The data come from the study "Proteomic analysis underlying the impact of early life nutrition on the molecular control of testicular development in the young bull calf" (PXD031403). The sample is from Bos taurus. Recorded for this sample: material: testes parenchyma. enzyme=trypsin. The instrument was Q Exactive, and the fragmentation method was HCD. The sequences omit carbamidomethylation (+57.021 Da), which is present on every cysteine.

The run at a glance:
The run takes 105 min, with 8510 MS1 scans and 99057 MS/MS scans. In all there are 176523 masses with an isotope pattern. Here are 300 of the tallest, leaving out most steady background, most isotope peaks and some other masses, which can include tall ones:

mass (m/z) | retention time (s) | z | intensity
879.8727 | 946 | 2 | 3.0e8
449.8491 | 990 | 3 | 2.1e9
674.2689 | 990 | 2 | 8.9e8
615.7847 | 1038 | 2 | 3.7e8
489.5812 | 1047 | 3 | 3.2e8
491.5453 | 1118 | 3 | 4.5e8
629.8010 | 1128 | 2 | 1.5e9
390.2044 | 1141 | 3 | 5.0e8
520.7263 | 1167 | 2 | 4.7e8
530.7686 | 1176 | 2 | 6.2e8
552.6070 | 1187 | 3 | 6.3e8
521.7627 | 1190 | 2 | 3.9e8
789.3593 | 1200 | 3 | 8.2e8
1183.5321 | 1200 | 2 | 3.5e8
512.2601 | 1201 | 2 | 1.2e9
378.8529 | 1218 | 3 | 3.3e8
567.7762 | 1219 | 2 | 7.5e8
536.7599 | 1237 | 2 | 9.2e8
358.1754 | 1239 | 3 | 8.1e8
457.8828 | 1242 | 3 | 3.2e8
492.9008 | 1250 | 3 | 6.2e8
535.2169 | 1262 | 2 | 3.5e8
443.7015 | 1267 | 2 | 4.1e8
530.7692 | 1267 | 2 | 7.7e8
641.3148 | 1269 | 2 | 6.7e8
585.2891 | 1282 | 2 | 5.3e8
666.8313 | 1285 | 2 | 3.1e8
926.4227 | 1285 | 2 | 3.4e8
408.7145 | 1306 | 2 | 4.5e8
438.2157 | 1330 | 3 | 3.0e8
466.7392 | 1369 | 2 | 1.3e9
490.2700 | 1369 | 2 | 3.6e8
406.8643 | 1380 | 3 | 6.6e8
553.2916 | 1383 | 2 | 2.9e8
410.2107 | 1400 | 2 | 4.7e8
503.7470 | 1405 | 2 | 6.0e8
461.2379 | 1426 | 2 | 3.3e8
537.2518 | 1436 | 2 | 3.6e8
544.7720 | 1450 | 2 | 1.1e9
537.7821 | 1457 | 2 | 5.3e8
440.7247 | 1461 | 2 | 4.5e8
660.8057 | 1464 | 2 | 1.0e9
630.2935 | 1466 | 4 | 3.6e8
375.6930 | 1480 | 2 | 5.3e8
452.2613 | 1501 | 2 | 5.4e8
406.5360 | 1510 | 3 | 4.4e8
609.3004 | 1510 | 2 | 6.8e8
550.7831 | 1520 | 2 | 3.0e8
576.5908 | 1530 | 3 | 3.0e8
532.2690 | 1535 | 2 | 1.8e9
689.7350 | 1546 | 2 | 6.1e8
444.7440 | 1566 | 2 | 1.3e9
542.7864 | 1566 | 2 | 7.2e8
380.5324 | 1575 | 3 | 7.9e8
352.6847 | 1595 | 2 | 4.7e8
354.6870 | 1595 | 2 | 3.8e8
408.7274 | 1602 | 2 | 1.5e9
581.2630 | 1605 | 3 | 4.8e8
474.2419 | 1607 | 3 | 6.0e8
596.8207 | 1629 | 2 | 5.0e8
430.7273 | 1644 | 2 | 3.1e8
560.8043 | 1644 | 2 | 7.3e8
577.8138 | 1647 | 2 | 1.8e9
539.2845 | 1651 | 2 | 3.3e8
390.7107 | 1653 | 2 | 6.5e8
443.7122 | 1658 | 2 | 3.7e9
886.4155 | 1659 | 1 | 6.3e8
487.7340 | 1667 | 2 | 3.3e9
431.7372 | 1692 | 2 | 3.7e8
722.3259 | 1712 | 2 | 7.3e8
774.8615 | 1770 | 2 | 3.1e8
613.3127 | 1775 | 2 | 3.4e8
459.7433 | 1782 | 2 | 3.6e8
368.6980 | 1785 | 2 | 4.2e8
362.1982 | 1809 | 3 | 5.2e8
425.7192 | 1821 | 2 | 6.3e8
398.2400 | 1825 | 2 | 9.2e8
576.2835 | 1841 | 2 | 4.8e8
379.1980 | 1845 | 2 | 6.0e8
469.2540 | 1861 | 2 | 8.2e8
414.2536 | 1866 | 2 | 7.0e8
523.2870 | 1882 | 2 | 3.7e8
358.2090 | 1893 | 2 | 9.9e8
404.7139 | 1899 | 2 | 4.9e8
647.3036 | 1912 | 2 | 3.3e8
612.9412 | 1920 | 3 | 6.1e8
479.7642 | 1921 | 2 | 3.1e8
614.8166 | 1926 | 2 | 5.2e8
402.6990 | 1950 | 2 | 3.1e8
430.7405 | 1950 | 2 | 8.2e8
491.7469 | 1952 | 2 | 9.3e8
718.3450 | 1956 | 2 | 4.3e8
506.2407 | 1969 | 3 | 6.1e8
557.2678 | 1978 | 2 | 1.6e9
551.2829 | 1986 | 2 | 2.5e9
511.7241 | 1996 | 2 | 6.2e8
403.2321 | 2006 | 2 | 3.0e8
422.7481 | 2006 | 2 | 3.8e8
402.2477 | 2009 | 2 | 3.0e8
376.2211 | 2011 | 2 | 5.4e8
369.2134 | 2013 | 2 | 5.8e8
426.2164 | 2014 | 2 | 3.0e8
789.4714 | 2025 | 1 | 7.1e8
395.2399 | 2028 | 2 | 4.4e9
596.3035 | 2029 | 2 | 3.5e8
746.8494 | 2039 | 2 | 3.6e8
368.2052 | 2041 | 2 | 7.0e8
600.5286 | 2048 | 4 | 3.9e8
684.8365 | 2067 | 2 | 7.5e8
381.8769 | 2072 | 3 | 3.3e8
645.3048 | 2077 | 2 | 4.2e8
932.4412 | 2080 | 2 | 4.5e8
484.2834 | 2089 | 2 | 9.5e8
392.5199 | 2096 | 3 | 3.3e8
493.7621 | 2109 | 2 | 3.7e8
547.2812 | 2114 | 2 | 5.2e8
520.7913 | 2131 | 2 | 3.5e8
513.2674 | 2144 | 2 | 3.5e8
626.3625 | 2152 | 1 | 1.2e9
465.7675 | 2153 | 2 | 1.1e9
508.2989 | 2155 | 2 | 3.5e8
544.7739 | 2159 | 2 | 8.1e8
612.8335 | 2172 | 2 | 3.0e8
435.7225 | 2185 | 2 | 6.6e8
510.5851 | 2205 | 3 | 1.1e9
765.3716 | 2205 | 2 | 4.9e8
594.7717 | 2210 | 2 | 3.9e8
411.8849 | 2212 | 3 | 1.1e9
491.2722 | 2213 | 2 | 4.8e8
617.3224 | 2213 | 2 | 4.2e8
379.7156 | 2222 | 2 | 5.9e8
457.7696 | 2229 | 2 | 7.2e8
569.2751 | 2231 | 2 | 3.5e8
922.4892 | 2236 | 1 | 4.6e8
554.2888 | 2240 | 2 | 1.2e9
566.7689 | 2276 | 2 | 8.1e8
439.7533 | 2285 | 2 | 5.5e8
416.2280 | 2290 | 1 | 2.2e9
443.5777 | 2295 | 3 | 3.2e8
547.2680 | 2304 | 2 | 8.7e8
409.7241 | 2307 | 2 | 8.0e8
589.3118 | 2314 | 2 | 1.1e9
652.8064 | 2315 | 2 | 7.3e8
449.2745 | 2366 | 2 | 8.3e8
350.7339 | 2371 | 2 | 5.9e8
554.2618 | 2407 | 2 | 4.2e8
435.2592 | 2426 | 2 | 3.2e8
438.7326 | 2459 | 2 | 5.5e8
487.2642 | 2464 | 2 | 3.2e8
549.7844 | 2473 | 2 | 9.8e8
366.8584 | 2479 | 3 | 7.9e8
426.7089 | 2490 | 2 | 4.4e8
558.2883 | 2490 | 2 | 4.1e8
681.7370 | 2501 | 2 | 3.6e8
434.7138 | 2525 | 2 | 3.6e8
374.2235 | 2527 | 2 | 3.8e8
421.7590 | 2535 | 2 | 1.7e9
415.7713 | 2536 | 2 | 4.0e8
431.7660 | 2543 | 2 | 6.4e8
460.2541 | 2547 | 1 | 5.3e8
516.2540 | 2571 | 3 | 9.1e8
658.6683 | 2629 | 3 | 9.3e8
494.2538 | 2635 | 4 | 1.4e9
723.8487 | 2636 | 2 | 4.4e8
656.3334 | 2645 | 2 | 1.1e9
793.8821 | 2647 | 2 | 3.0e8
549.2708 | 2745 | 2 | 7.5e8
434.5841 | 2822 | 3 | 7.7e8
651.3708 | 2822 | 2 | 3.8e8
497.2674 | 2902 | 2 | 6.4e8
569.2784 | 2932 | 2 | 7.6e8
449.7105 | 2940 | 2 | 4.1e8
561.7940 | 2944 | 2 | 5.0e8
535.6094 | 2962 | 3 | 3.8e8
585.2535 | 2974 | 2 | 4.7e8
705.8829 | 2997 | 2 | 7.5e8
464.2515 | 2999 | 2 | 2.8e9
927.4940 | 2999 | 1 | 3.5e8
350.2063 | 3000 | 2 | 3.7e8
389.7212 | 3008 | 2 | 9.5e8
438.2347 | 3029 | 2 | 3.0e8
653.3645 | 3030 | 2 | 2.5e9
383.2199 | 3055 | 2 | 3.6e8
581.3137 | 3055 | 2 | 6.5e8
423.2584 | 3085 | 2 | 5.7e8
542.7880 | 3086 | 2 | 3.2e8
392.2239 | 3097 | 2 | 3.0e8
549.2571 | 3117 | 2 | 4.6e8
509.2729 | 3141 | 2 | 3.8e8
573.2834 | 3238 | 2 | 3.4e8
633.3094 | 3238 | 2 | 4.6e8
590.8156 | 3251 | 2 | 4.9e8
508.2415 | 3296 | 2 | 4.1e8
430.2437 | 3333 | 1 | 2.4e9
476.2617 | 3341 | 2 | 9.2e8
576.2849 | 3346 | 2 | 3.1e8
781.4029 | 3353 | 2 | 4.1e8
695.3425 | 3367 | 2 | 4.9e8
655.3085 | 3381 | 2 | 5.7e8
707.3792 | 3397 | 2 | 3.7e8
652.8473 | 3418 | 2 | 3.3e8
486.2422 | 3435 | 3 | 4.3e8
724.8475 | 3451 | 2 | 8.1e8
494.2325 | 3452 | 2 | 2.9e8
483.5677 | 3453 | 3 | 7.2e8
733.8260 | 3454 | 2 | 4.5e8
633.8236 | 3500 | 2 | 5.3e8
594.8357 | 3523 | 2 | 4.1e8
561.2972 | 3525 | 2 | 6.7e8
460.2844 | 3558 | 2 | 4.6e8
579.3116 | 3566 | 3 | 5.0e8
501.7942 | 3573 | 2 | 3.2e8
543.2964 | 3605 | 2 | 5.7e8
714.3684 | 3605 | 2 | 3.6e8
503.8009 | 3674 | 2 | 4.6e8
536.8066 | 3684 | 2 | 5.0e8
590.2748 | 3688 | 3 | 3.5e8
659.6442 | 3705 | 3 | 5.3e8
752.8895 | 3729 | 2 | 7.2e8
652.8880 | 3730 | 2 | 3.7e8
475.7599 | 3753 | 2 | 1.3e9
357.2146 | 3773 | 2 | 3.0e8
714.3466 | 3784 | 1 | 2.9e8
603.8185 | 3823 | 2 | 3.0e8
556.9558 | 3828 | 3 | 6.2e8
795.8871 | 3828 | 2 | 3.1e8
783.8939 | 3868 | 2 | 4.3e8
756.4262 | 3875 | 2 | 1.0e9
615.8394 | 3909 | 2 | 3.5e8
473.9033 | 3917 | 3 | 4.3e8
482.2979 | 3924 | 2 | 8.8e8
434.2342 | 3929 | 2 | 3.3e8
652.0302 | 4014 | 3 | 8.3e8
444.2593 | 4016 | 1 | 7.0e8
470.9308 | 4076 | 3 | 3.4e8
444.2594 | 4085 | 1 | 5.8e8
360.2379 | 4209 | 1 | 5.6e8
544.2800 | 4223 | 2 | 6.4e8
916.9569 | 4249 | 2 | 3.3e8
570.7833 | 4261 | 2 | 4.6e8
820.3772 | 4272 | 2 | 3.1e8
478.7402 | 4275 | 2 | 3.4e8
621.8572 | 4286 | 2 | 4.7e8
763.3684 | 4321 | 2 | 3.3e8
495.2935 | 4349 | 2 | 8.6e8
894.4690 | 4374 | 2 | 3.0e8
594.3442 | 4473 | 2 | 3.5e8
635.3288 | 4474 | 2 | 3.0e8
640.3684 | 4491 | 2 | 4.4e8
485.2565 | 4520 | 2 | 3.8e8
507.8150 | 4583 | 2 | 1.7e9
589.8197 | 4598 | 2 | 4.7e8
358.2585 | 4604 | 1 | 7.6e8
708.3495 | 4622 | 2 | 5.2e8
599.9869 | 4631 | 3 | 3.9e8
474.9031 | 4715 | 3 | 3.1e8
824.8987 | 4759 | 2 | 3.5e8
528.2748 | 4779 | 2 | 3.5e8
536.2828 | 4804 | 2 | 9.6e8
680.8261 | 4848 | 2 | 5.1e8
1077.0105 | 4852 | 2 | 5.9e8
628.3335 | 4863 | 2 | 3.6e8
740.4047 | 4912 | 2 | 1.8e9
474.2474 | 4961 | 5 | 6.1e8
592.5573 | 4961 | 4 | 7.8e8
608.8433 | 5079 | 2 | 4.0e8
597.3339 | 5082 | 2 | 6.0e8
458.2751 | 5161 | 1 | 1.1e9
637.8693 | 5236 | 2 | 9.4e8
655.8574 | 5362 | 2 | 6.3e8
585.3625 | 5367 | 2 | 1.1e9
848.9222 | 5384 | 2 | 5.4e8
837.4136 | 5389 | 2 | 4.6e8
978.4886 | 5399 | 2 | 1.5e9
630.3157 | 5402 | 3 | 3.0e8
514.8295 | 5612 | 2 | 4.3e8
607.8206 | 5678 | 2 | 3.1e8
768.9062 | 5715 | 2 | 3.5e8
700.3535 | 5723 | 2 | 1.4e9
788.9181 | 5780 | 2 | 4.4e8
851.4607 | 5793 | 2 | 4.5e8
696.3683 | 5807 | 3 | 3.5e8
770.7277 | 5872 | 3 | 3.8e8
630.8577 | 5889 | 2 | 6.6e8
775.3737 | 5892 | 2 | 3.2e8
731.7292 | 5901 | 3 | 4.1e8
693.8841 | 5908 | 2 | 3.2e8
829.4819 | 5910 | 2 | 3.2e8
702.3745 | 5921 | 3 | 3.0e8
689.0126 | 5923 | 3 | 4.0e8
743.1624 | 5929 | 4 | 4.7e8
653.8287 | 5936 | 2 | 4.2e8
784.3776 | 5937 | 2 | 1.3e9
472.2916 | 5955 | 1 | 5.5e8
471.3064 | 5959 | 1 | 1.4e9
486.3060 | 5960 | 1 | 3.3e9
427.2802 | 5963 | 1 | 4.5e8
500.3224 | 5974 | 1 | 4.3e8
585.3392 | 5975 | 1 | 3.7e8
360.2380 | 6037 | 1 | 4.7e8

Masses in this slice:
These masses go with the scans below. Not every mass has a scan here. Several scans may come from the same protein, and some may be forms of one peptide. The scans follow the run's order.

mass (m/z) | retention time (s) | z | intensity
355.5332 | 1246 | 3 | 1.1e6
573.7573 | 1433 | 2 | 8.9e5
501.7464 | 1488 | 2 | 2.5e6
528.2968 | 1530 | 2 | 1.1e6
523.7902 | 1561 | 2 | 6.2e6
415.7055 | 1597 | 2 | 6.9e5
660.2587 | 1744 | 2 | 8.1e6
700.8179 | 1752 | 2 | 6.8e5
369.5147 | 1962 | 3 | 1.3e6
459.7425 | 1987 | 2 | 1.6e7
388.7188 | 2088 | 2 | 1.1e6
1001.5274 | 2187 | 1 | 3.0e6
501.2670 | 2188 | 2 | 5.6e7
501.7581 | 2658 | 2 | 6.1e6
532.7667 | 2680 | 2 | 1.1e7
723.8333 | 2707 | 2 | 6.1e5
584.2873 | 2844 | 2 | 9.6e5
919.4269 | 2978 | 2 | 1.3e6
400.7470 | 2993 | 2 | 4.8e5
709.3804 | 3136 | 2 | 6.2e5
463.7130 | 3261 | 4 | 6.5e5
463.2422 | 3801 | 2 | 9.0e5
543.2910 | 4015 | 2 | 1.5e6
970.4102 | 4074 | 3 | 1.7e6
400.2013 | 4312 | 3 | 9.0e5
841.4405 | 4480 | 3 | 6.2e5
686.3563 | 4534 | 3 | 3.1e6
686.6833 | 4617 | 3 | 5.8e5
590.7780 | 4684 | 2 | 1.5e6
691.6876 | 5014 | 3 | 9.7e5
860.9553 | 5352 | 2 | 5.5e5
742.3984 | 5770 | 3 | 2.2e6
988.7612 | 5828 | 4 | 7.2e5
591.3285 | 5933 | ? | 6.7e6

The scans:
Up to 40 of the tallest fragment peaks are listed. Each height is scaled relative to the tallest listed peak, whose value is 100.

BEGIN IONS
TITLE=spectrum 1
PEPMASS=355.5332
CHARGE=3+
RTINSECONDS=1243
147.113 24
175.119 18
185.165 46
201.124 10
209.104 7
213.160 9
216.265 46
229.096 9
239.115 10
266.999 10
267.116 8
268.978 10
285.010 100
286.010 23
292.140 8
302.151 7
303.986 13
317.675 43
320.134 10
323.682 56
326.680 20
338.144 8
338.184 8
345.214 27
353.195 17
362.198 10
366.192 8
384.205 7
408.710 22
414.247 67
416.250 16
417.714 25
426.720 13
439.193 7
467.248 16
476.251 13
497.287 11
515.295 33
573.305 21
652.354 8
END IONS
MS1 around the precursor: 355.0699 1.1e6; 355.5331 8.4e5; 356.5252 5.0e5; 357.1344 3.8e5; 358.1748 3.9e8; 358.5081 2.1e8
Fragment ions:
- 175.119: y1 +R
- 414.247: y4 +PAA
- 515.295: y5 +T
- 652.354: y6 +H
- 326.680: y6^2
- 362.198: y7^2 +A
- 426.720: y8^2 +E
- 476.251: y9^2 +V
- 213.160: b2 +LV
- 497.287: y5-H2O
- 317.675: y6-H2O^2
- 353.195: y7-H2O^2
- 417.714: y8-H2O^2
- 467.248: y9-H2O^2
- 185.165: a2
- 209.104: internal AH
- 239.115: internal HT
- 320.134: internal EAH-H2O
- 338.144: internal EAH
- 439.193: internal EAHT
Sequences that fit:
1) LVEAHTPAAR [99%]

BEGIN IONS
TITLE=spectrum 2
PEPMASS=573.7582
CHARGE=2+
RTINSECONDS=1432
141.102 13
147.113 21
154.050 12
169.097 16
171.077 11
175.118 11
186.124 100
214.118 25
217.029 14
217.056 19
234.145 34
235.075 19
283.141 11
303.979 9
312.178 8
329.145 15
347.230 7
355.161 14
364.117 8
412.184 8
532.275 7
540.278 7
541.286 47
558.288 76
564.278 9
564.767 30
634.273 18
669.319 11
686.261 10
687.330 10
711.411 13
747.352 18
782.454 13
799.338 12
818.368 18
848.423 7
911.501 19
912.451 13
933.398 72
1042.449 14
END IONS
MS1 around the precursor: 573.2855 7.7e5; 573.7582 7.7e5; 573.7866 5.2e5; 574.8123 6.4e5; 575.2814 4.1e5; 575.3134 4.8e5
Fragment ions:
- 147.113: y1 +K
- 558.288: y5
- 687.330: y6 +E
- 818.368: y7 +M
- 933.398: y8 +D
- 214.118: b2 +NV
- 329.145: b3 +D
- 540.278: y5-H2O
- 669.319: y6-H2O
- 186.124: a2
- 283.141: internal PGQ
- 412.184: internal EPGQ
Sequences that fit:
1) NVDMEPGQEK [99%]

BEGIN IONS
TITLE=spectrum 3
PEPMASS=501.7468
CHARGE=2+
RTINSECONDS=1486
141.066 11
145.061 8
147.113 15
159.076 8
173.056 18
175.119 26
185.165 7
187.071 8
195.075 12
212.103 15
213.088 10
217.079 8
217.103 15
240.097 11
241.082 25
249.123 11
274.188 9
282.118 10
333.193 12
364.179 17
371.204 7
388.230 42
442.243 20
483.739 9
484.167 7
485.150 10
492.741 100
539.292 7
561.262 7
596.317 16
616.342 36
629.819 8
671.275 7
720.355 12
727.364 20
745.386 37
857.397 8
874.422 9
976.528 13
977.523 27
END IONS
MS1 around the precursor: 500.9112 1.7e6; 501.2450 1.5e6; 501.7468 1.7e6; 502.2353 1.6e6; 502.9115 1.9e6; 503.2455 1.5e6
Fragment ions:
- 175.119: y1 +R
- 274.188: y2 +V
- 388.230: y3 +N
- 616.342: y5 +DI
- 745.386: y6 +E
- 874.422: y7 +E
- 371.204: y3-NH3
- 857.397: y7-NH3
- 240.097: b2-H2O
- 241.082: b2-NH3
- 484.167: b4-H2O
- 485.150: b4-NH3
- 492.741: prec-H2O^2
Sequences that fit:
1) QEEDINVR [99%]

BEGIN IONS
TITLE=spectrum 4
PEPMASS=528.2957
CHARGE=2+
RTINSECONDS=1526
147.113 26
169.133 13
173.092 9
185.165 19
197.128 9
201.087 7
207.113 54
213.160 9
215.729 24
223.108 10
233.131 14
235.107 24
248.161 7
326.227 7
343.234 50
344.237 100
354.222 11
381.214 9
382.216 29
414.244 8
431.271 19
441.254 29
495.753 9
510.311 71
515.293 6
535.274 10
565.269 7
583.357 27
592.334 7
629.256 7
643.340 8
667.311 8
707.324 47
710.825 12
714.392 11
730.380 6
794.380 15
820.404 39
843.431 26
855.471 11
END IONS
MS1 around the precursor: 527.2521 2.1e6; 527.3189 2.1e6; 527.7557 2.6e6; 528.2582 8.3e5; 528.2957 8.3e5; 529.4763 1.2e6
Fragment ions:
- 414.244: y4
- 515.293: y5 +T
- 714.392: y7 +AQ
- 843.431: y8 +E
- 213.160: b2 +LV
- 185.165: a2
Sequences that fit:
1) LVEAQTPAAR [90%]

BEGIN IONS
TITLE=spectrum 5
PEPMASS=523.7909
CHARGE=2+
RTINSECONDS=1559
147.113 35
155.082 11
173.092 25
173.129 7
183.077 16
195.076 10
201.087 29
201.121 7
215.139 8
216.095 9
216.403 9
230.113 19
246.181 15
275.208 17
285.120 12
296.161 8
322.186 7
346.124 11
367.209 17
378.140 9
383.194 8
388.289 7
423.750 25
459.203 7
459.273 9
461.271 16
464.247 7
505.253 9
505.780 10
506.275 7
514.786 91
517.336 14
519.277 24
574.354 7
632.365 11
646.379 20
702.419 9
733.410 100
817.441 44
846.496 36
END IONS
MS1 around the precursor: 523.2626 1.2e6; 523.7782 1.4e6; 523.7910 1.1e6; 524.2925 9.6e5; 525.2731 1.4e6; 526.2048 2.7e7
Fragment ions:
- 147.113: y1 +K
- 275.208: y2 +K
- 388.289: y3 +I
- 517.336: y4 +E
- 646.379: y5 +E
- 733.410: y6 +S
- 367.209: y6^2
- 846.496: y7 +L
- 423.750: y7^2
- 459.273: y8^2 +A
- 201.087: b2 +EA
- 183.077: b2-H2O
- 296.161: b3-H2O
- 383.194: b4-H2O
- 173.092: a2
- 514.786: prec-H2O^2
- 346.124: internal SEE
Sequences that fit:
1) EALSEEIKK [99%]
Likely interfering peptide: TQDQISNIK (2+), giving b2 230.113, y4 461.271, y5 574.354, y6 702.419, y7 817.441

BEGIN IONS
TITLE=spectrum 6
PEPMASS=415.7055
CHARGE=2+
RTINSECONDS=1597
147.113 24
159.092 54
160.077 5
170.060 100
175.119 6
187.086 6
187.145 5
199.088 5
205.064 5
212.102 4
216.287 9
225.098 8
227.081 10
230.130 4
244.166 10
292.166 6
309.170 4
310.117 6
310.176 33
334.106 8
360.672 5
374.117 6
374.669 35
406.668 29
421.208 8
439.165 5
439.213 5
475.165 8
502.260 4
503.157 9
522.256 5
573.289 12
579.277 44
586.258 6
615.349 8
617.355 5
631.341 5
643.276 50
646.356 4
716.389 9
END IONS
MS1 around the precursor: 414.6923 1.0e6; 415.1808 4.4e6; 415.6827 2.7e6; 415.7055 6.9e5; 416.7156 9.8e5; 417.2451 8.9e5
Fragment ions:
- 147.113: y1 +K
- 244.166: y2 +P
- 502.260: y4 +EE
- 573.289: y5 +A
- 230.130: a2
- 159.092: imm(W)
Sequences that fit:
1) AWAEEPK [95%]

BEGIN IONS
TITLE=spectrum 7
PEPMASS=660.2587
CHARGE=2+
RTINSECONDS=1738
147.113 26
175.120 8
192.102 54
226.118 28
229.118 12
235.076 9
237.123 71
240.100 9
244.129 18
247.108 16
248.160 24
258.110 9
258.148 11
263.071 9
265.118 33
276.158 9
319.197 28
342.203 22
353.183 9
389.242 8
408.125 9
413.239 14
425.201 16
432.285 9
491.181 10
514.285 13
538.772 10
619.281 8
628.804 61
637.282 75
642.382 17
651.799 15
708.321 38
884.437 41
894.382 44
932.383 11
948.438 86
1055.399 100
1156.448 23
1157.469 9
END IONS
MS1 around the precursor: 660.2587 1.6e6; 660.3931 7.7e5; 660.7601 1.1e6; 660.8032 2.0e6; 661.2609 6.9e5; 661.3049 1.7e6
Fragment ions: -
Sequences that fit: unassigned

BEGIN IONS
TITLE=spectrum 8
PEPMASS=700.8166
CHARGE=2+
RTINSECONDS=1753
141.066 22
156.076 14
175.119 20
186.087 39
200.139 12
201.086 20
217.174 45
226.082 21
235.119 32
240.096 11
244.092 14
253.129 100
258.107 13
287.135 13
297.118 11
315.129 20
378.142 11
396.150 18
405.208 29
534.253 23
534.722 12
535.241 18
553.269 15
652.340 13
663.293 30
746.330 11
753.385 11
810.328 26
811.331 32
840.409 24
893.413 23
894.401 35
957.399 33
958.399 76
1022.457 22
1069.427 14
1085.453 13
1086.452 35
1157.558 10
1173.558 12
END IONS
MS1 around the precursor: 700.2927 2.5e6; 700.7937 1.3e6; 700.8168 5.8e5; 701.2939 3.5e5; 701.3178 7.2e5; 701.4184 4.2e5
Fragment ions:
- 156.076: y1 +H
- 253.129: y2 +P
- 553.269: y5 +NSV
- 652.340: y6 +V
- 753.385: y7 +T
- 840.409: y8 +S
- 244.092: b2 +EN
- 235.119: y2-H2O
- 226.082: b2-H2O
Sequences that fit:
1) ENSTESTVNSVPH [99%]
Likely interfering peptide: GGAEQFM(ox)EETER (2+), giving y1 175.119, b3 186.087, b4 315.129, y3 405.208, y4 534.253, y5 663.293, y6 810.328, y7 957.399, y8 1085.453

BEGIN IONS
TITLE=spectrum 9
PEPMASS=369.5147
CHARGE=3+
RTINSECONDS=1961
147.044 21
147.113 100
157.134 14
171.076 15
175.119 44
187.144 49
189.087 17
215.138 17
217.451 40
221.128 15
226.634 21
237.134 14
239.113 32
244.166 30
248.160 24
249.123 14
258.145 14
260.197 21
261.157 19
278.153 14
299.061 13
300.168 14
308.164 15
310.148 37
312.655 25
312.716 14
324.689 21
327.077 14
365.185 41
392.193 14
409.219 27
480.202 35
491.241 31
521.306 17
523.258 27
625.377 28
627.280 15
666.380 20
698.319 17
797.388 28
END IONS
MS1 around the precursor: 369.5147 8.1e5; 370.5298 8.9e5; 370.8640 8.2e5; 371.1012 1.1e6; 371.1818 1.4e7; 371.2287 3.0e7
Fragment ions:
- 147.113: y1 +K
- 278.153: y2 +M
- 365.185: y3 +S
- 627.280: y5 +FD
- 698.319: y6 +A
- 797.388: y7 +V
- 310.148: b3 +ATH
- 409.219: b4 +V
Sequences that fit:
1) ATHVAFDSMK [99%]

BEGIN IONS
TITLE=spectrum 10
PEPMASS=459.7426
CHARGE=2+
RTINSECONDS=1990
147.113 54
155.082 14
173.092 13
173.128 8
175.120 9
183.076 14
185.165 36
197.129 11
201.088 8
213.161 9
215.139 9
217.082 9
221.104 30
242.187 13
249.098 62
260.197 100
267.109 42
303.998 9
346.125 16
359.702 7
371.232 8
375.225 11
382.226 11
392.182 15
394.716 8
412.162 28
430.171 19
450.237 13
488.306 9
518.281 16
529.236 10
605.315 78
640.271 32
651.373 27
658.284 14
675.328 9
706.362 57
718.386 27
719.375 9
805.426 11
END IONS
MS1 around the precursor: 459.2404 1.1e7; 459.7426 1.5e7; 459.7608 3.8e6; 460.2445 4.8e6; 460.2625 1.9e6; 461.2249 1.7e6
Relative to scan 5, the neutral mass is about 128.10 Da lighter. Recurring here: scan 5's b2 and y1. Shifted by that mass, divided by the ion's charge: that scan's y3 to 260.197 (y2 here), y5 to 518.281 (y4 here), y6 to 605.315 (y5 here), y7^2 to 359.702 (y6^2 here).
Fragment ions:
- 147.113: y1 +K
- 260.197: y2 +I
- 518.281: y4 +EE
- 605.315: y5 +S
- 359.702: y6^2 +L
- 201.088: b2 +EA
- 242.187: y2-H2O
- 371.232: y3-H2O
- 183.076: b2-H2O
- 173.092: a2
- 346.125: internal SEE
Sequences that fit:
1) EALSEEIK [95%]
Likely interfering peptide: EHYIDLK (2+), giving b2 267.109, y3 375.225, b3 430.171, y4 488.306, y5 651.373, b5 658.284

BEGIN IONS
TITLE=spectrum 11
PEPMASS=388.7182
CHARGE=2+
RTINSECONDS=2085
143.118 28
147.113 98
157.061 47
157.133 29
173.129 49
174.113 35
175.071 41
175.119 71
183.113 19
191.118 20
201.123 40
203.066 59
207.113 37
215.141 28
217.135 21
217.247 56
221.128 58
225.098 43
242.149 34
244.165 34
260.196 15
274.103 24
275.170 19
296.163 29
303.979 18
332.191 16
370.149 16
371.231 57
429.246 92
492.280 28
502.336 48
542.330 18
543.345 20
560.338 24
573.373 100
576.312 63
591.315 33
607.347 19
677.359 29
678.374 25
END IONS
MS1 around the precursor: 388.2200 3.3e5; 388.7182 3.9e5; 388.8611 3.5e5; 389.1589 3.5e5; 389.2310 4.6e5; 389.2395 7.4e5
Fragment ions:
- 147.113: y1 +K
- 275.170: y3 +AG
- 332.191: y4 +G
- 429.246: y5 +P
- 576.312: y6 +F
- 677.359: y7 +T
- 201.123: b2 +VT
- 183.113: b2-H2O
- 173.129: a2
Sequences that fit:
1) VTFPGAGK [99%]

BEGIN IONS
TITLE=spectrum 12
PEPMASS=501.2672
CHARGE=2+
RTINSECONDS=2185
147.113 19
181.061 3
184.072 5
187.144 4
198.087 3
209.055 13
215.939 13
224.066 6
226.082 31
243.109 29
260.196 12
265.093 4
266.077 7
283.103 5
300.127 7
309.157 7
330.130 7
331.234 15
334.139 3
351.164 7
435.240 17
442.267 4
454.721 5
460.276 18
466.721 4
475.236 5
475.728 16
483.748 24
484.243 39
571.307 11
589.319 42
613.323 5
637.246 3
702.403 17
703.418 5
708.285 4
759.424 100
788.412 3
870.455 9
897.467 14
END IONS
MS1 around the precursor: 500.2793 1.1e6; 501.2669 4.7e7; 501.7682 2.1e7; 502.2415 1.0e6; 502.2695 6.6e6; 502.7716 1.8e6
Fragment ions:
- 147.113: y1 +K
- 260.196: y2 +L
- 331.234: y3 +A
- 460.276: y4 +E
- 589.319: y5 +E
- 702.403: y6 +I
- 759.424: y7 +G
- 243.109: b2 +NQ
- 300.127: b3 +G
- 442.267: y4-H2O
- 571.307: y5-H2O
- 870.455: y8-NH3
- 435.240: y8-H2O^2
- 226.082: b2-NH3
- 283.103: b3-NH3
- 330.130: internal EEA
Sequences that fit:
1) NQGIEEALK [99%]

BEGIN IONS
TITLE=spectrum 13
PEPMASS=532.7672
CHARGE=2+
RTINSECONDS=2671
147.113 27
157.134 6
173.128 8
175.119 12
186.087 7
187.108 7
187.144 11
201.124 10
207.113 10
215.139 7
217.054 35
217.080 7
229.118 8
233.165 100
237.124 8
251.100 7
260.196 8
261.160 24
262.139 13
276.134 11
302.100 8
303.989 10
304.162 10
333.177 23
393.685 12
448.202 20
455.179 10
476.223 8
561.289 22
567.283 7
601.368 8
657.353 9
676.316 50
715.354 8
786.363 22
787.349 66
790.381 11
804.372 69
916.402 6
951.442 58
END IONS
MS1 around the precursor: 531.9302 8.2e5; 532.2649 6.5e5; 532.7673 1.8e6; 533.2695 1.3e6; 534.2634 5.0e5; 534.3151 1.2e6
Fragment ions:
- 147.113: y1 +K
- 262.139: y2 +D
- 333.177: y3 +A
- 448.202: y4 +D
- 561.289: y5 +L
- 676.316: y6 +D
- 804.372: y7 +Q
- 951.442: y8 +F
- 476.223: y8^2
- 261.160: b2 +IF
- 787.349: y7-NH3
- 393.685: y7-H2O^2
- 786.363: b7-NH3
- 233.165: a2
- 201.124: internal DL-CO
- 229.118: internal DL
- 276.134: internal FQ
- 302.100: internal DAD
Sequences that fit:
1) IFQDLDADK [99%]

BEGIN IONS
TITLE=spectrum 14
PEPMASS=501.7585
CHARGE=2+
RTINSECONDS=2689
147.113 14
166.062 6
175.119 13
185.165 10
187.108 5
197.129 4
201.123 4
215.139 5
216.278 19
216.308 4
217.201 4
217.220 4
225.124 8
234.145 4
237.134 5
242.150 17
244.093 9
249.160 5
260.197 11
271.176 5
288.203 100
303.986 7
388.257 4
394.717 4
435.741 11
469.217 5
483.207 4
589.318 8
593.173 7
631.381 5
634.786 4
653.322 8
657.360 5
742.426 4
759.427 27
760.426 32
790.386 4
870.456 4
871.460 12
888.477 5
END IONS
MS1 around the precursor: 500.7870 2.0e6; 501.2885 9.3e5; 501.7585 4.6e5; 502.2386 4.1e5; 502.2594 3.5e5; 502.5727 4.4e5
Against scan 12, the neutral mass is about 0.98 Da heavier. Recurring here: scan 12's y1, y2, y5 and y7. Moved by the same mass: that scan's b2 to 244.093.
Fragment ions:
- 147.113: y1 +K
- 260.197: y2 +L
- 589.318: y5 +EEA
- 759.427: y7 +GI
- 888.477: y8 +Q(deam)
- 244.093: b2 +NQ(deam)
- 870.456: y8-H2O
Sequences that fit:
1) NQ(deam)GIEEALK [75%]
2) N(deam)QGIEEALK [25%]
Too few site-determining ions to place the modification firmly.

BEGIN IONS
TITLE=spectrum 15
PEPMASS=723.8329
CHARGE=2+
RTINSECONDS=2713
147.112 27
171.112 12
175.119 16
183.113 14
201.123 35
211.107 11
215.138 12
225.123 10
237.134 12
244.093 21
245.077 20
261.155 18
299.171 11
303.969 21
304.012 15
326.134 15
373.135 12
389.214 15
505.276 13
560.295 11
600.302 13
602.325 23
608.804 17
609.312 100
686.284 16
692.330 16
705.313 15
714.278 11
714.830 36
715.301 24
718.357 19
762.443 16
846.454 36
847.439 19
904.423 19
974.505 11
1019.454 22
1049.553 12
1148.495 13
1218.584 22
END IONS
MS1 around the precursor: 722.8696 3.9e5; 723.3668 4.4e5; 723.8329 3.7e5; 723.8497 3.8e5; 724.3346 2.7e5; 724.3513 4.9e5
Fragment ions:
- 175.119: y1 +R
- 560.295: y4 +AQW
- 718.357: y6 +SA
- 904.423: y8 +GE
- 1019.454: y9 +D
- 1148.495: y10 +E
- 299.171: b3 +QGL
- 714.830: prec-H2O^2
Sequences that fit:
1) QGLEDGESAAQWR [99%]
Likely interfering peptide: EVDEQMLNVQNK (2+), giving y1 147.112, y2 261.155, y3 389.214, y5 602.325, y7 846.454, y8 974.505, y10 1218.584

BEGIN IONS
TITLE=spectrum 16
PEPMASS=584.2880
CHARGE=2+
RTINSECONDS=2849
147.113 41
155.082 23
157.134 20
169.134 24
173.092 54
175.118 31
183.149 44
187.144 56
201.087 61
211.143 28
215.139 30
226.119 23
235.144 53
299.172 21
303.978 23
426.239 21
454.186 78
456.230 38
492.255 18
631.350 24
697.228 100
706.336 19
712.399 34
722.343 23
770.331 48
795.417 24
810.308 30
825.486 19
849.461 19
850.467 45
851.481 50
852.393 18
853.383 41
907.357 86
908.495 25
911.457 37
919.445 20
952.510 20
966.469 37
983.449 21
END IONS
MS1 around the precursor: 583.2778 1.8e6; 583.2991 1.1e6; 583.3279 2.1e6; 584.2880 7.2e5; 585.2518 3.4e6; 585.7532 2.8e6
Fragment ions:
- 175.118: y1 +R
- 492.255: y4 +GPY
- 770.331: y6 +M(ox)M
- 983.449: y8 +NV
- 299.172: b3 +LAN
- 706.336: y6-CH4SO
- 919.445: y8-CH4SO
- 157.134: a2
Sequences that fit:
1) LANVM(ox)MGPYR [55%]
2) LANVMM(ox)GPYR [35%]
Too few site-determining ions to place the modification firmly.

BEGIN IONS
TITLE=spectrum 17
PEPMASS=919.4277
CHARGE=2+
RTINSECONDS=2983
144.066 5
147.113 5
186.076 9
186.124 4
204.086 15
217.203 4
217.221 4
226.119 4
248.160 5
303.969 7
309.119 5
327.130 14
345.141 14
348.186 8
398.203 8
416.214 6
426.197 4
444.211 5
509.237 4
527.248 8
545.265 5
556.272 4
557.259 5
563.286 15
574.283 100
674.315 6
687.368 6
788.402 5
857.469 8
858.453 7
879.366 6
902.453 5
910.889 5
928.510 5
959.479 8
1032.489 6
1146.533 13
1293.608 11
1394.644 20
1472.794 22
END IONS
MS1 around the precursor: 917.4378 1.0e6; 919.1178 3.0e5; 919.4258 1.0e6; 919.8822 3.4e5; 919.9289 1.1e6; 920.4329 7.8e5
Fragment ions:
- 147.113: y1 +K
- 348.186: y3 +SN
- 574.283: y5 +PE
- 687.368: y6 +I
- 788.402: y7 +T
- 1032.489: y9 +DE
- 1146.533: y10 +N
- 1293.608: y11 +F
- 1394.644: y12 +T
- 345.141: b3 +ETN
- 444.211: b4 +V
- 545.265: b5 +T
- 556.272: y5-H2O
- 557.259: y5-NH3
- 327.130: b3-H2O
- 426.197: b4-H2O
- 527.248: b5-H2O
- 674.315: b6-H2O
- 416.214: a4
Sequences that fit:
1) ETNVTFNDETIPESNK [99%]

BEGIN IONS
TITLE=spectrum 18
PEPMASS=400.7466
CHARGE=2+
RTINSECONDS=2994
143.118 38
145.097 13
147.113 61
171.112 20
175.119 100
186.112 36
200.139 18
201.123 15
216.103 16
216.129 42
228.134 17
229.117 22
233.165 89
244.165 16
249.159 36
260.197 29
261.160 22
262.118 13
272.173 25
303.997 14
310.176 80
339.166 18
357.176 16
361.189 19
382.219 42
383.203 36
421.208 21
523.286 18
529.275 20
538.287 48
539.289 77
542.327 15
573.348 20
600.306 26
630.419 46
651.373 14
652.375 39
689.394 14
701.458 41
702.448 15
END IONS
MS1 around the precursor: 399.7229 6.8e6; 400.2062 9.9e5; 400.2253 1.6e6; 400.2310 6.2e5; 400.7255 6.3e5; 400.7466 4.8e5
Fragment ions:
- 147.113: y1 +K
- 260.197: y2 +L
- 229.117: b2 +DL
- 357.176: b3 +Q
- 339.166: b3-H2O
- 523.286: b5-H2O
- 201.123: a2
Sequences that fit:
1) DLQALLK [55%]

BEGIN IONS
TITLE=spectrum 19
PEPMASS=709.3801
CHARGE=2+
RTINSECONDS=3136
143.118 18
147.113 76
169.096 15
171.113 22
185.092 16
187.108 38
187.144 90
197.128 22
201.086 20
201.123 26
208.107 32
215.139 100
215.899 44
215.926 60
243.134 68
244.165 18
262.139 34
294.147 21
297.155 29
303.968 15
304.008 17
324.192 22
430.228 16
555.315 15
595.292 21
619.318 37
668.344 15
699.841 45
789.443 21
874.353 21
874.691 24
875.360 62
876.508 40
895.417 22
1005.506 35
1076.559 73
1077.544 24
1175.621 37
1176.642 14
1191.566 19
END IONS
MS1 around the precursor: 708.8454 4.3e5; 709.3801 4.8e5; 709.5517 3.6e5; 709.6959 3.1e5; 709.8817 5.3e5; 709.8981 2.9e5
Fragment ions:
- 147.113: y1 +K
- 789.443: y7
- 1005.506: y9 +ES
- 1076.559: y10 +A
- 1175.621: y11 +V
- 243.134: b2 +EI
- 430.228: y8-NH3^2
- 324.192: b3-H2O
- 215.139: a2
Sequences that fit:
1) EIVAESLNNTSIK [90%]

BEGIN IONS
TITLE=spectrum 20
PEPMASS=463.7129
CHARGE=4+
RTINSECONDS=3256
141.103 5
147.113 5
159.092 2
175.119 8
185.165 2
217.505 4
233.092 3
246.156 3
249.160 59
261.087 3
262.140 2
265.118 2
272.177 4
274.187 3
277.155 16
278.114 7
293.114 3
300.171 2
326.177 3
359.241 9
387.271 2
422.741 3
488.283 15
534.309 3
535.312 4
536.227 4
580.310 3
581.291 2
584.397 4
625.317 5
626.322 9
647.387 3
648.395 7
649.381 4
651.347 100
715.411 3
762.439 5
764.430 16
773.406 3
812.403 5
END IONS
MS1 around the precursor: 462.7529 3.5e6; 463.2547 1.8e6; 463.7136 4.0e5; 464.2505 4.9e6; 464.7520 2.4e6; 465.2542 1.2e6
Fragment ions:
- 147.113: y1 +K
- 536.227: b9^2
- 159.092: imm(W)
Sequences that fit:
1) FLHDDRDDGVDYWAK [35%]

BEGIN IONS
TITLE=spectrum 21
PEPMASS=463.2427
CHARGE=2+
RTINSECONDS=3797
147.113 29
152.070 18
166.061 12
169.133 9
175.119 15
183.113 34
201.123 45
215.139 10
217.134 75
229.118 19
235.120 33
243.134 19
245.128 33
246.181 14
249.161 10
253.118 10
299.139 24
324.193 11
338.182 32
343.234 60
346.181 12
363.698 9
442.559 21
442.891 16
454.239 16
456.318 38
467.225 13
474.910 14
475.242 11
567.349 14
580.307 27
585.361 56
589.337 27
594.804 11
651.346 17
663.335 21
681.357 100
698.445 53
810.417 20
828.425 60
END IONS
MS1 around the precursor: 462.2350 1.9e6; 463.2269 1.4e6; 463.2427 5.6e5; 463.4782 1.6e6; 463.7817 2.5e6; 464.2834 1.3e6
Fragment ions:
- 175.119: y1 +R
- 338.182: y2 +Y
- 467.225: y3 +E
- 580.307: y4 +L
- 681.357: y5 +T
- 828.425: y6 +F
- 245.128: b2 +PF
- 810.417: y6-H2O
- 217.134: a2
- 454.239: prec-H2O^2
Sequences that fit:
1) PFTLEYR [99%]

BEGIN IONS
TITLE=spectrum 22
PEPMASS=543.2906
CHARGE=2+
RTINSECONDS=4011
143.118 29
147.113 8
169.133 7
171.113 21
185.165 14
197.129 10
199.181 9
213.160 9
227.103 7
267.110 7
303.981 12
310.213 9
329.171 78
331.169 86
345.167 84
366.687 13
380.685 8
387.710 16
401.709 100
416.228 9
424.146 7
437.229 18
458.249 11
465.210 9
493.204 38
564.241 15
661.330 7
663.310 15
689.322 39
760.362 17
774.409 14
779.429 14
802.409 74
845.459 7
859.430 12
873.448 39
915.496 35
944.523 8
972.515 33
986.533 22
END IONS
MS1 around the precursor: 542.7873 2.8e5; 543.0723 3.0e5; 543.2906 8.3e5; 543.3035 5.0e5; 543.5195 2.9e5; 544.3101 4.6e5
Fragment ions: -
Sequences that fit: not identified

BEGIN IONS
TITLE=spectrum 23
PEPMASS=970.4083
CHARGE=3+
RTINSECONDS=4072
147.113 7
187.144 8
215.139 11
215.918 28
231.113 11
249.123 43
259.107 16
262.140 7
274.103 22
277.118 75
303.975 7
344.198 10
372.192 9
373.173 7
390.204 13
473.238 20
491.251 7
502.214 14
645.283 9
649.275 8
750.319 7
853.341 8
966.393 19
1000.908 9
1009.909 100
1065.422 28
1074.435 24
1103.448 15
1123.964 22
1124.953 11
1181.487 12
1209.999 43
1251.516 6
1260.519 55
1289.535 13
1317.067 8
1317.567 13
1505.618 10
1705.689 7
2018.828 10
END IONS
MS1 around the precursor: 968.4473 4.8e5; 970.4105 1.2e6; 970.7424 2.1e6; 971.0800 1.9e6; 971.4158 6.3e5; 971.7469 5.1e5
Fragment ions:
- 147.113: y1 +K
- 262.140: y2 +D
- 649.275: y5 +EEE
- 750.319: y6 +T
- 966.393: y8 +SE
- 1103.448: y9 +H
- 1289.535: y10 +W
- 1505.618: y12 +SE
- 1705.689: y14 +AE
- 853.341: y14^2
- 2018.828: y17 +PTD
- 1009.909: y17^2
- 1074.435: y18^2 +E
- 1123.964: y19^2 +V
- 1181.487: y20^2 +D
- 1209.999: y21^2 +G
- 1260.519: y22^2 +T
- 1317.067: y23^2 +I
- 277.118: b2 +EF
- 390.204: b3 +I
- 491.251: b4 +T
- 373.173: y3-H2O
- 502.214: y4-H2O
- 1000.908: y17-H2O^2
- 1065.422: y18-H2O^2
- 1251.516: y22-H2O^2
- 259.107: b2-H2O
- 372.192: b3-H2O
- 473.238: b4-H2O
- 645.283: b6-H2O
- 249.123: a2
- 187.144: internal IT-CO
- 215.139: internal IT
- 274.103: internal TGD
- 1317.567: y23^2 13C
Sequences that fit:
1) EFITGDVEPTDAESEWHSETEEEDK [99%]

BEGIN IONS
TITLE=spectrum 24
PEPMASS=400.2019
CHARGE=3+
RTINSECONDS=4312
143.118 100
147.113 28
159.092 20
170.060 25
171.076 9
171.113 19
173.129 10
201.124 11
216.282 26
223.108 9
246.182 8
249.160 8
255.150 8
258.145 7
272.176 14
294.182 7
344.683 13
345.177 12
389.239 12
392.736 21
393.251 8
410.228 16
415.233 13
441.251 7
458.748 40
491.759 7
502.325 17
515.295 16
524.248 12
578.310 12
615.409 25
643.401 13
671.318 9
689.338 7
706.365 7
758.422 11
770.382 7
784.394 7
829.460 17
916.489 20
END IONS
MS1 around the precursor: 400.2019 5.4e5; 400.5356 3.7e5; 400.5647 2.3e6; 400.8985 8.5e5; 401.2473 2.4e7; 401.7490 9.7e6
Fragment ions:
- 147.113: y1 +K
- 294.182: y2 +F
- 441.251: y3 +F
- 578.310: y4 +H
- 706.365: y5 +Q
- 410.228: y6^2 +L
- 491.759: y7^2 +Y
- 689.338: y5-NH3
- 345.177: y5-NH3^2
Sequences that fit:
1) ESYLQHFFK [99%]

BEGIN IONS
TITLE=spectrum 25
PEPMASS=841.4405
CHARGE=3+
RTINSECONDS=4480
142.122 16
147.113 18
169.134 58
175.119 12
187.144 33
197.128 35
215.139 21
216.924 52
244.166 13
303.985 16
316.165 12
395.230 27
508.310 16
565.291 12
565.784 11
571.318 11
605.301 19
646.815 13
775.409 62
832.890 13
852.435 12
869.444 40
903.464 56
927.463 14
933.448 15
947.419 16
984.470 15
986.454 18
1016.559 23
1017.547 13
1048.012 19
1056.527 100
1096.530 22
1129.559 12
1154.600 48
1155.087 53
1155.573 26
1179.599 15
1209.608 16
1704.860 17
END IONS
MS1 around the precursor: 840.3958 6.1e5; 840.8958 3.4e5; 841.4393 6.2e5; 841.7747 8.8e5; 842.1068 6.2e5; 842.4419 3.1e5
Fragment ions:
- 175.119: y1 +R
- 775.409: y7
- 903.464: y8 +Q
- 1016.559: y9 +L
- 1179.599: y10 +Y
- 852.435: y15^2
- 1056.527: y19^2
- 1154.600: y21^2 +PV
- 215.139: b2 +LT
- 508.310: b5 +PVP
- 1048.012: y19-NH3^2
- 197.128: b2-H2O
- 187.144: a2
- 395.230: internal TPVP
- 605.301: internal PVPSSH
Sequences that fit:
1) LTPVPSSHPDLQAYLQGNTQISR [90%]

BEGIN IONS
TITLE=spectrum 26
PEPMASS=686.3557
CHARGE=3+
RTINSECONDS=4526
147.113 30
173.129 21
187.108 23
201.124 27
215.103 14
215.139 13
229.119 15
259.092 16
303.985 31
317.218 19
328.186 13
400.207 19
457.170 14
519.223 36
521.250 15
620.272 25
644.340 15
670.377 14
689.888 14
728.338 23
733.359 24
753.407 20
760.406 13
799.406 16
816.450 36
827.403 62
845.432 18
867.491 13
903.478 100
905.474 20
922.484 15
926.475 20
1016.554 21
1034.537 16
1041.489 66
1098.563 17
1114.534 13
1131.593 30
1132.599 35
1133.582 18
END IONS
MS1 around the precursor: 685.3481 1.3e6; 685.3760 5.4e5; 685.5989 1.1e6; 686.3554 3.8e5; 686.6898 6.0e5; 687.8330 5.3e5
Fragment ions:
- 147.113: y1 +K
- 317.218: y3 +GL
- 816.450: y7
- 903.478: y8 +S
- 1016.554: y9 +I
- 1131.593: y10 +D
- 229.119: b2 +LD
- 728.338: b7
- 827.403: b8 +V
- 926.475: b9 +V
- 1041.489: b10 +D
- 521.250: b10^2
- 670.377: y6-NH3
- 799.406: y7-NH3
- 400.207: y7-NH3^2
- 733.359: b14-H2O^2
- 201.124: a2
- 187.108: internal VD-CO
- 215.103: internal VD
- 328.186: internal VDI
- 1132.599: y10 13C
Sequences that fit:
1) LDRNGDGVVDISELQEGLK [99%]

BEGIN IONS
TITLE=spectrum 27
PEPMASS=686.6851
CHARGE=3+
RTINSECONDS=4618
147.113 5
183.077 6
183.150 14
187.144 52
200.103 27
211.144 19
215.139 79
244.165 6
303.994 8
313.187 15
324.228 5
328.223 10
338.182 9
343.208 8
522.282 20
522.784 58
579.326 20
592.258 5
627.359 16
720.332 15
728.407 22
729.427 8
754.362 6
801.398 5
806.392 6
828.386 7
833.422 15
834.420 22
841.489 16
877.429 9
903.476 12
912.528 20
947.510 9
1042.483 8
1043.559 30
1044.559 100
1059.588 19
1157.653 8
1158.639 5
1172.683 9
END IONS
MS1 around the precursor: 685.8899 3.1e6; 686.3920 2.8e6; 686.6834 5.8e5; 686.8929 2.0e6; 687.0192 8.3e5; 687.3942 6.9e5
Compared with scan 26, the neutral mass is about 0.99 Da heavier. The peaks in common include scan 26's y1 and y8. Shifted by that mass: scan 26's b8 to 828.386, b10 to 1042.483.
Fragment ions:
- 147.113: y1 +K
- 903.476: y8
- 828.386: b8
- 1042.483: b10 +VD
Sequences that fit:
1) LDRN(deam)GDGVVDISELQEGLK [50%]

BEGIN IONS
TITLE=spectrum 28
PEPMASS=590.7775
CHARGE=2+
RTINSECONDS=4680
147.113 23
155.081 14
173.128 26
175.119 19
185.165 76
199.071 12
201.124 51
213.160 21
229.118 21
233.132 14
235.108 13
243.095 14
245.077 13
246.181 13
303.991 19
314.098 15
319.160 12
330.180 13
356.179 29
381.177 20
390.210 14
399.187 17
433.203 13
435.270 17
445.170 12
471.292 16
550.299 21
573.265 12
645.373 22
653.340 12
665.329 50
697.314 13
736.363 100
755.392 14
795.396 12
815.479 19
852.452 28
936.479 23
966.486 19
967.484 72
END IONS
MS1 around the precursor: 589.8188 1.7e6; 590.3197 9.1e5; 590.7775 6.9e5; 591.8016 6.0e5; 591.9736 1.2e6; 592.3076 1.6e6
Fragment ions:
- 175.119: y1 +R
- 435.270: y3 +LF
- 550.299: y4 +D
- 665.329: y5 +D
- 736.363: y6 +A
- 936.479: y8 +SL
- 245.077: b2 +ED
- 314.098: b3-H2O
Sequences that fit:
1) EDSLADDLFR [99%]

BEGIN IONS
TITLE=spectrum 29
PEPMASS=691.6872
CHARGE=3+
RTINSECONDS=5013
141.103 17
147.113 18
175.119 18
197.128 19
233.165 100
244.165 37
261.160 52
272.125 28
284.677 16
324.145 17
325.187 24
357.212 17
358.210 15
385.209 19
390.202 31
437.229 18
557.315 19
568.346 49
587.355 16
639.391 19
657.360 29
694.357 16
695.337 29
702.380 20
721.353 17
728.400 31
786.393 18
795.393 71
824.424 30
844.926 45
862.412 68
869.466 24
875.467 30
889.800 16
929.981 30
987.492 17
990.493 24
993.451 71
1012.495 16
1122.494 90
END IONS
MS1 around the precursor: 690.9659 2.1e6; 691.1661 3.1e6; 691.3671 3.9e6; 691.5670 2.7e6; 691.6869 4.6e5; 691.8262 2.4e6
Fragment ions:
- 175.119: y1 +R
- 557.315: y4 +EPR
- 695.337: y12^2
- 795.393: y14^2 +SL
- 844.926: y15^2 +V
- 929.981: y17^2 +GL
- 987.492: y18^2 +D
- 272.125: b3 +VDG
- 385.209: b4 +L
- 786.393: y14-H2O^2
- 357.212: a4
Sequences that fit:
1) VDGLVSLLTTSEDADEPRR [90%]
Likely interfering peptide: FLEMCDDLLAR (2+), giving b2 261.160, b3 390.202, y5 587.355, y6 702.380, y7 862.412, y8 993.451, y9 1122.494

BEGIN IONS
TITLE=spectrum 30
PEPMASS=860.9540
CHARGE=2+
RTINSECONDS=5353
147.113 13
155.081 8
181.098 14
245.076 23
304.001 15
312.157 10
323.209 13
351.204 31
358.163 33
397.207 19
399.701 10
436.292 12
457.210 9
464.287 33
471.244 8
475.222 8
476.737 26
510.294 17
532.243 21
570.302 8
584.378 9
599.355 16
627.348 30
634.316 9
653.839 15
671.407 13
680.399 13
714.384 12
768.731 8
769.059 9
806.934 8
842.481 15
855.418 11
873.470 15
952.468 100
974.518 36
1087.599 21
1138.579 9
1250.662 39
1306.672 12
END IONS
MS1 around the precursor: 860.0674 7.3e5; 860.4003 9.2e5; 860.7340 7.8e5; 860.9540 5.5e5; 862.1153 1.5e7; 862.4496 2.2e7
Fragment ions:
- 147.113: y1 +K
- 584.378: y5
- 671.407: y6 +S
- 873.470: y8 +SD
- 974.518: y9 +T
- 1087.599: y10 +L
- 1250.662: y11 +Y
- 245.076: b2 +ED
- 358.163: b3 +L
- 471.244: b4 +I
- 634.316: b5 +Y
Sequences that fit:
1) EDLIYLTSDSPNILK [99%]

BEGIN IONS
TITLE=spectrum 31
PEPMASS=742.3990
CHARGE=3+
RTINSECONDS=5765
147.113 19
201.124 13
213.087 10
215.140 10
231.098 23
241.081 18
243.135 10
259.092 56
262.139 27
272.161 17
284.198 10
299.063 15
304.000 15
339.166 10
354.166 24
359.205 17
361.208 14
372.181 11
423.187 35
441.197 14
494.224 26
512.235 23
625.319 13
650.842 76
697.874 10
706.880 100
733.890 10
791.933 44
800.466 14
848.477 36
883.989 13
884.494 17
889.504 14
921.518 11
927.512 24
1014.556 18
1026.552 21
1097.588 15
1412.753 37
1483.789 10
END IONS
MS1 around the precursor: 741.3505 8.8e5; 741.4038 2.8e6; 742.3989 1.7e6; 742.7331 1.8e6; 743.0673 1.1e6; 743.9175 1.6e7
Fragment ions:
- 147.113: y1 +K
- 262.139: y2 +D
- 361.208: y3 +V
- 889.504: y8
- 1026.552: y9 +H
- 1097.588: y10 +A
- 1412.753: y13 +PAF
- 706.880: y13^2
- 1483.789: y14 +A
- 791.933: y15^2 +V
- 848.477: y16^2 +L
- 883.989: y17^2 +A
- 927.512: y18^2 +S
- 259.092: b2 +EE
- 372.181: b3 +L
- 697.874: y13-H2O^2
- 733.890: y14-NH3^2
- 241.081: b2-H2O
- 354.166: b3-H2O
- 441.197: b4-H2O
- 512.235: b5-H2O
- 625.319: b6-H2O
- 231.098: a2
- 201.124: internal LS
- 215.140: internal EL-CO
- 243.135: internal EL
- 272.161: internal LSA
- 284.198: internal ALV
- 884.494: y17^2 13C
Sequences that fit:
1) EELSALVAPAFAHTSQVLVDK [99%]

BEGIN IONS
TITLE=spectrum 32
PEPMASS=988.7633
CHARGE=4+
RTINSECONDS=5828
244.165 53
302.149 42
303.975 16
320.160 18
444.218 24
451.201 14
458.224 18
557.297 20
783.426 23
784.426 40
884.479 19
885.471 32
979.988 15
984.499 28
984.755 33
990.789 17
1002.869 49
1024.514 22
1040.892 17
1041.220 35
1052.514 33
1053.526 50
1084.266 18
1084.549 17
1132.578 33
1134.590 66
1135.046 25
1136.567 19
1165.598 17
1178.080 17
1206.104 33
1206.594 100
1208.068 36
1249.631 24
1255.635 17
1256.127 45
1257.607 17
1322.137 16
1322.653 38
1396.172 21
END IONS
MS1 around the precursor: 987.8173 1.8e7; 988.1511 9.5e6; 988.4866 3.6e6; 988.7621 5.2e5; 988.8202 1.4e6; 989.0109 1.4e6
Fragment ions:
- 244.165: y2 +PK
- 1134.590: y10
- 1249.631: y22^2
- 1002.869: y27^3
- 1040.892: y28^3 +N
- 1132.578: y30^3 +M(ox)Q
- 458.224: b4
- 557.297: b5 +V
- 1165.598: b31^3
- 1084.549: y19-H2O^2
- 984.499: prec-NH3^4
- 984.755: prec-NH3^4 13C
- 1041.220: y28^3 13C
Sequences that fit:
1) LTDQVM(ox)QNPQVLAALQERLDNVSHTPSSYIETLPK [60%]

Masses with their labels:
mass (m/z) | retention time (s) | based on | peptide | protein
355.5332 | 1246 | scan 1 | LVEAHTPAAR | RIOX1
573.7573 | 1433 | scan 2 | NVDMEPGQEK | PAGE4
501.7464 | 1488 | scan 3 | QEEDINVR | NBN
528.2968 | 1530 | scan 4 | LVEAQTPAAR | RIOX1
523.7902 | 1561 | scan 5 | EALSEEIKK | GUK1
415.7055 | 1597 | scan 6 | AWAEEPK | CAD
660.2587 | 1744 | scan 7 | not assigned | -
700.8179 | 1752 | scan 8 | ENSTESTVNSVPH | TRMT10A
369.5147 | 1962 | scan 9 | ATHVAFDSMK | AGPAT5
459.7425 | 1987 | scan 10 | EALSEEIK | GUK1
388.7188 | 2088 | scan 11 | VTFPGAGK | NBN
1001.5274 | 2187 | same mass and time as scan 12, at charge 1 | NQGIEEALK | VCL
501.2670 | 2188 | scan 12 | NQGIEEALK | VCL
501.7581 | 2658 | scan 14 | NQ(deam)GIEEALK (site uncertain) | VCL
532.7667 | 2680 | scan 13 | IFQDLDADK | S100A12
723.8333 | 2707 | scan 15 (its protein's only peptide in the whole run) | QGLEDGESAAQWR | PSEN2 (rests on one peptide)
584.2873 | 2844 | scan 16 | LANVM(ox)MGPYR (site uncertain) | VCL
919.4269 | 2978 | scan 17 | ETNVTFNDETIPESNK | NBN
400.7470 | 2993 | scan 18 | DLQALLK (uncertain) | PLCD1, if the peptide is right
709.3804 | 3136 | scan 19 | EIVAESLNNTSIK | RFC1
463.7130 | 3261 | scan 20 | FLHDDRDDGVDYWAK (only a guess) | BCLAF1, if the peptide is right
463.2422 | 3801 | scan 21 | PFTLEYR | PPA1
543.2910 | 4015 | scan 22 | not assigned | -
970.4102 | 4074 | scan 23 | EFITGDVEPTDAESEWHSETEEEDK | NAP1L4
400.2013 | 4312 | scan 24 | ESYLQHFFK | SEMA4D
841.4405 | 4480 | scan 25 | LTPVPSSHPDLQAYLQGNTQISR | PRUNE1
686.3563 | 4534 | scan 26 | LDRNGDGVVDISELQEGLK | SLC25A24
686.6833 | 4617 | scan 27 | LDRN(deam)GDGVVDISELQEGLK (uncertain) | SLC25A24, if the peptide is right
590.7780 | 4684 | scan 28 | EDSLADDLFR | NBN
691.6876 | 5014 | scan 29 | VDGLVSLLTTSEDADEPRR | GALK1
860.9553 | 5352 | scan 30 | EDLIYLTSDSPNILK | TRMT10A
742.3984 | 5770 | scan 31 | EELSALVAPAFAHTSQVLVDK | CAD
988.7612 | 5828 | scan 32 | LTDQVM(ox)QNPQVLAALQERLDNVSHTPSSYIETLPK (uncertain) | NAP1L4, if the peptide is right
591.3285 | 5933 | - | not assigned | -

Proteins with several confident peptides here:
- Scans 1 and 4: 2 peptides of Ribosomal oxygenase 1 (RIOX1, A5PK74). These scans cover residues 120-129 and 140-149 of its 667 residues.
- Scans 3, 11, 17 and 28: 4 peptides of Nibrin (NBN, F6PSE2). These scans cover residues 638-645, 653-668, 740-747 and 785-794 of its 803 residues.
- Scans 5 and 10: 2 peptides of Guanylate kinase (GUK1, P46195). These scans cover residues 183-191 of its 198 residues.
- Scans 6 and 31: 2 peptides of Multifunctional protein CAD (CAD, A0AAA9SJJ8). These scans cover residues 578-598 and 1886-1892 of its 2248 residues.
- Scans 8 and 30: 2 peptides of tRNA methyltransferase 10 homolog A (TRMT10A, Q3MHI8). These scans cover residues 181-195 and 326-338 of its 338 residues.
- Scans 12, 14 and 16: 2 peptides of Vinculin (VCL, A0ABI0NNT6). These scans cover residues 220-228 and 529-538 of its 1181 residues.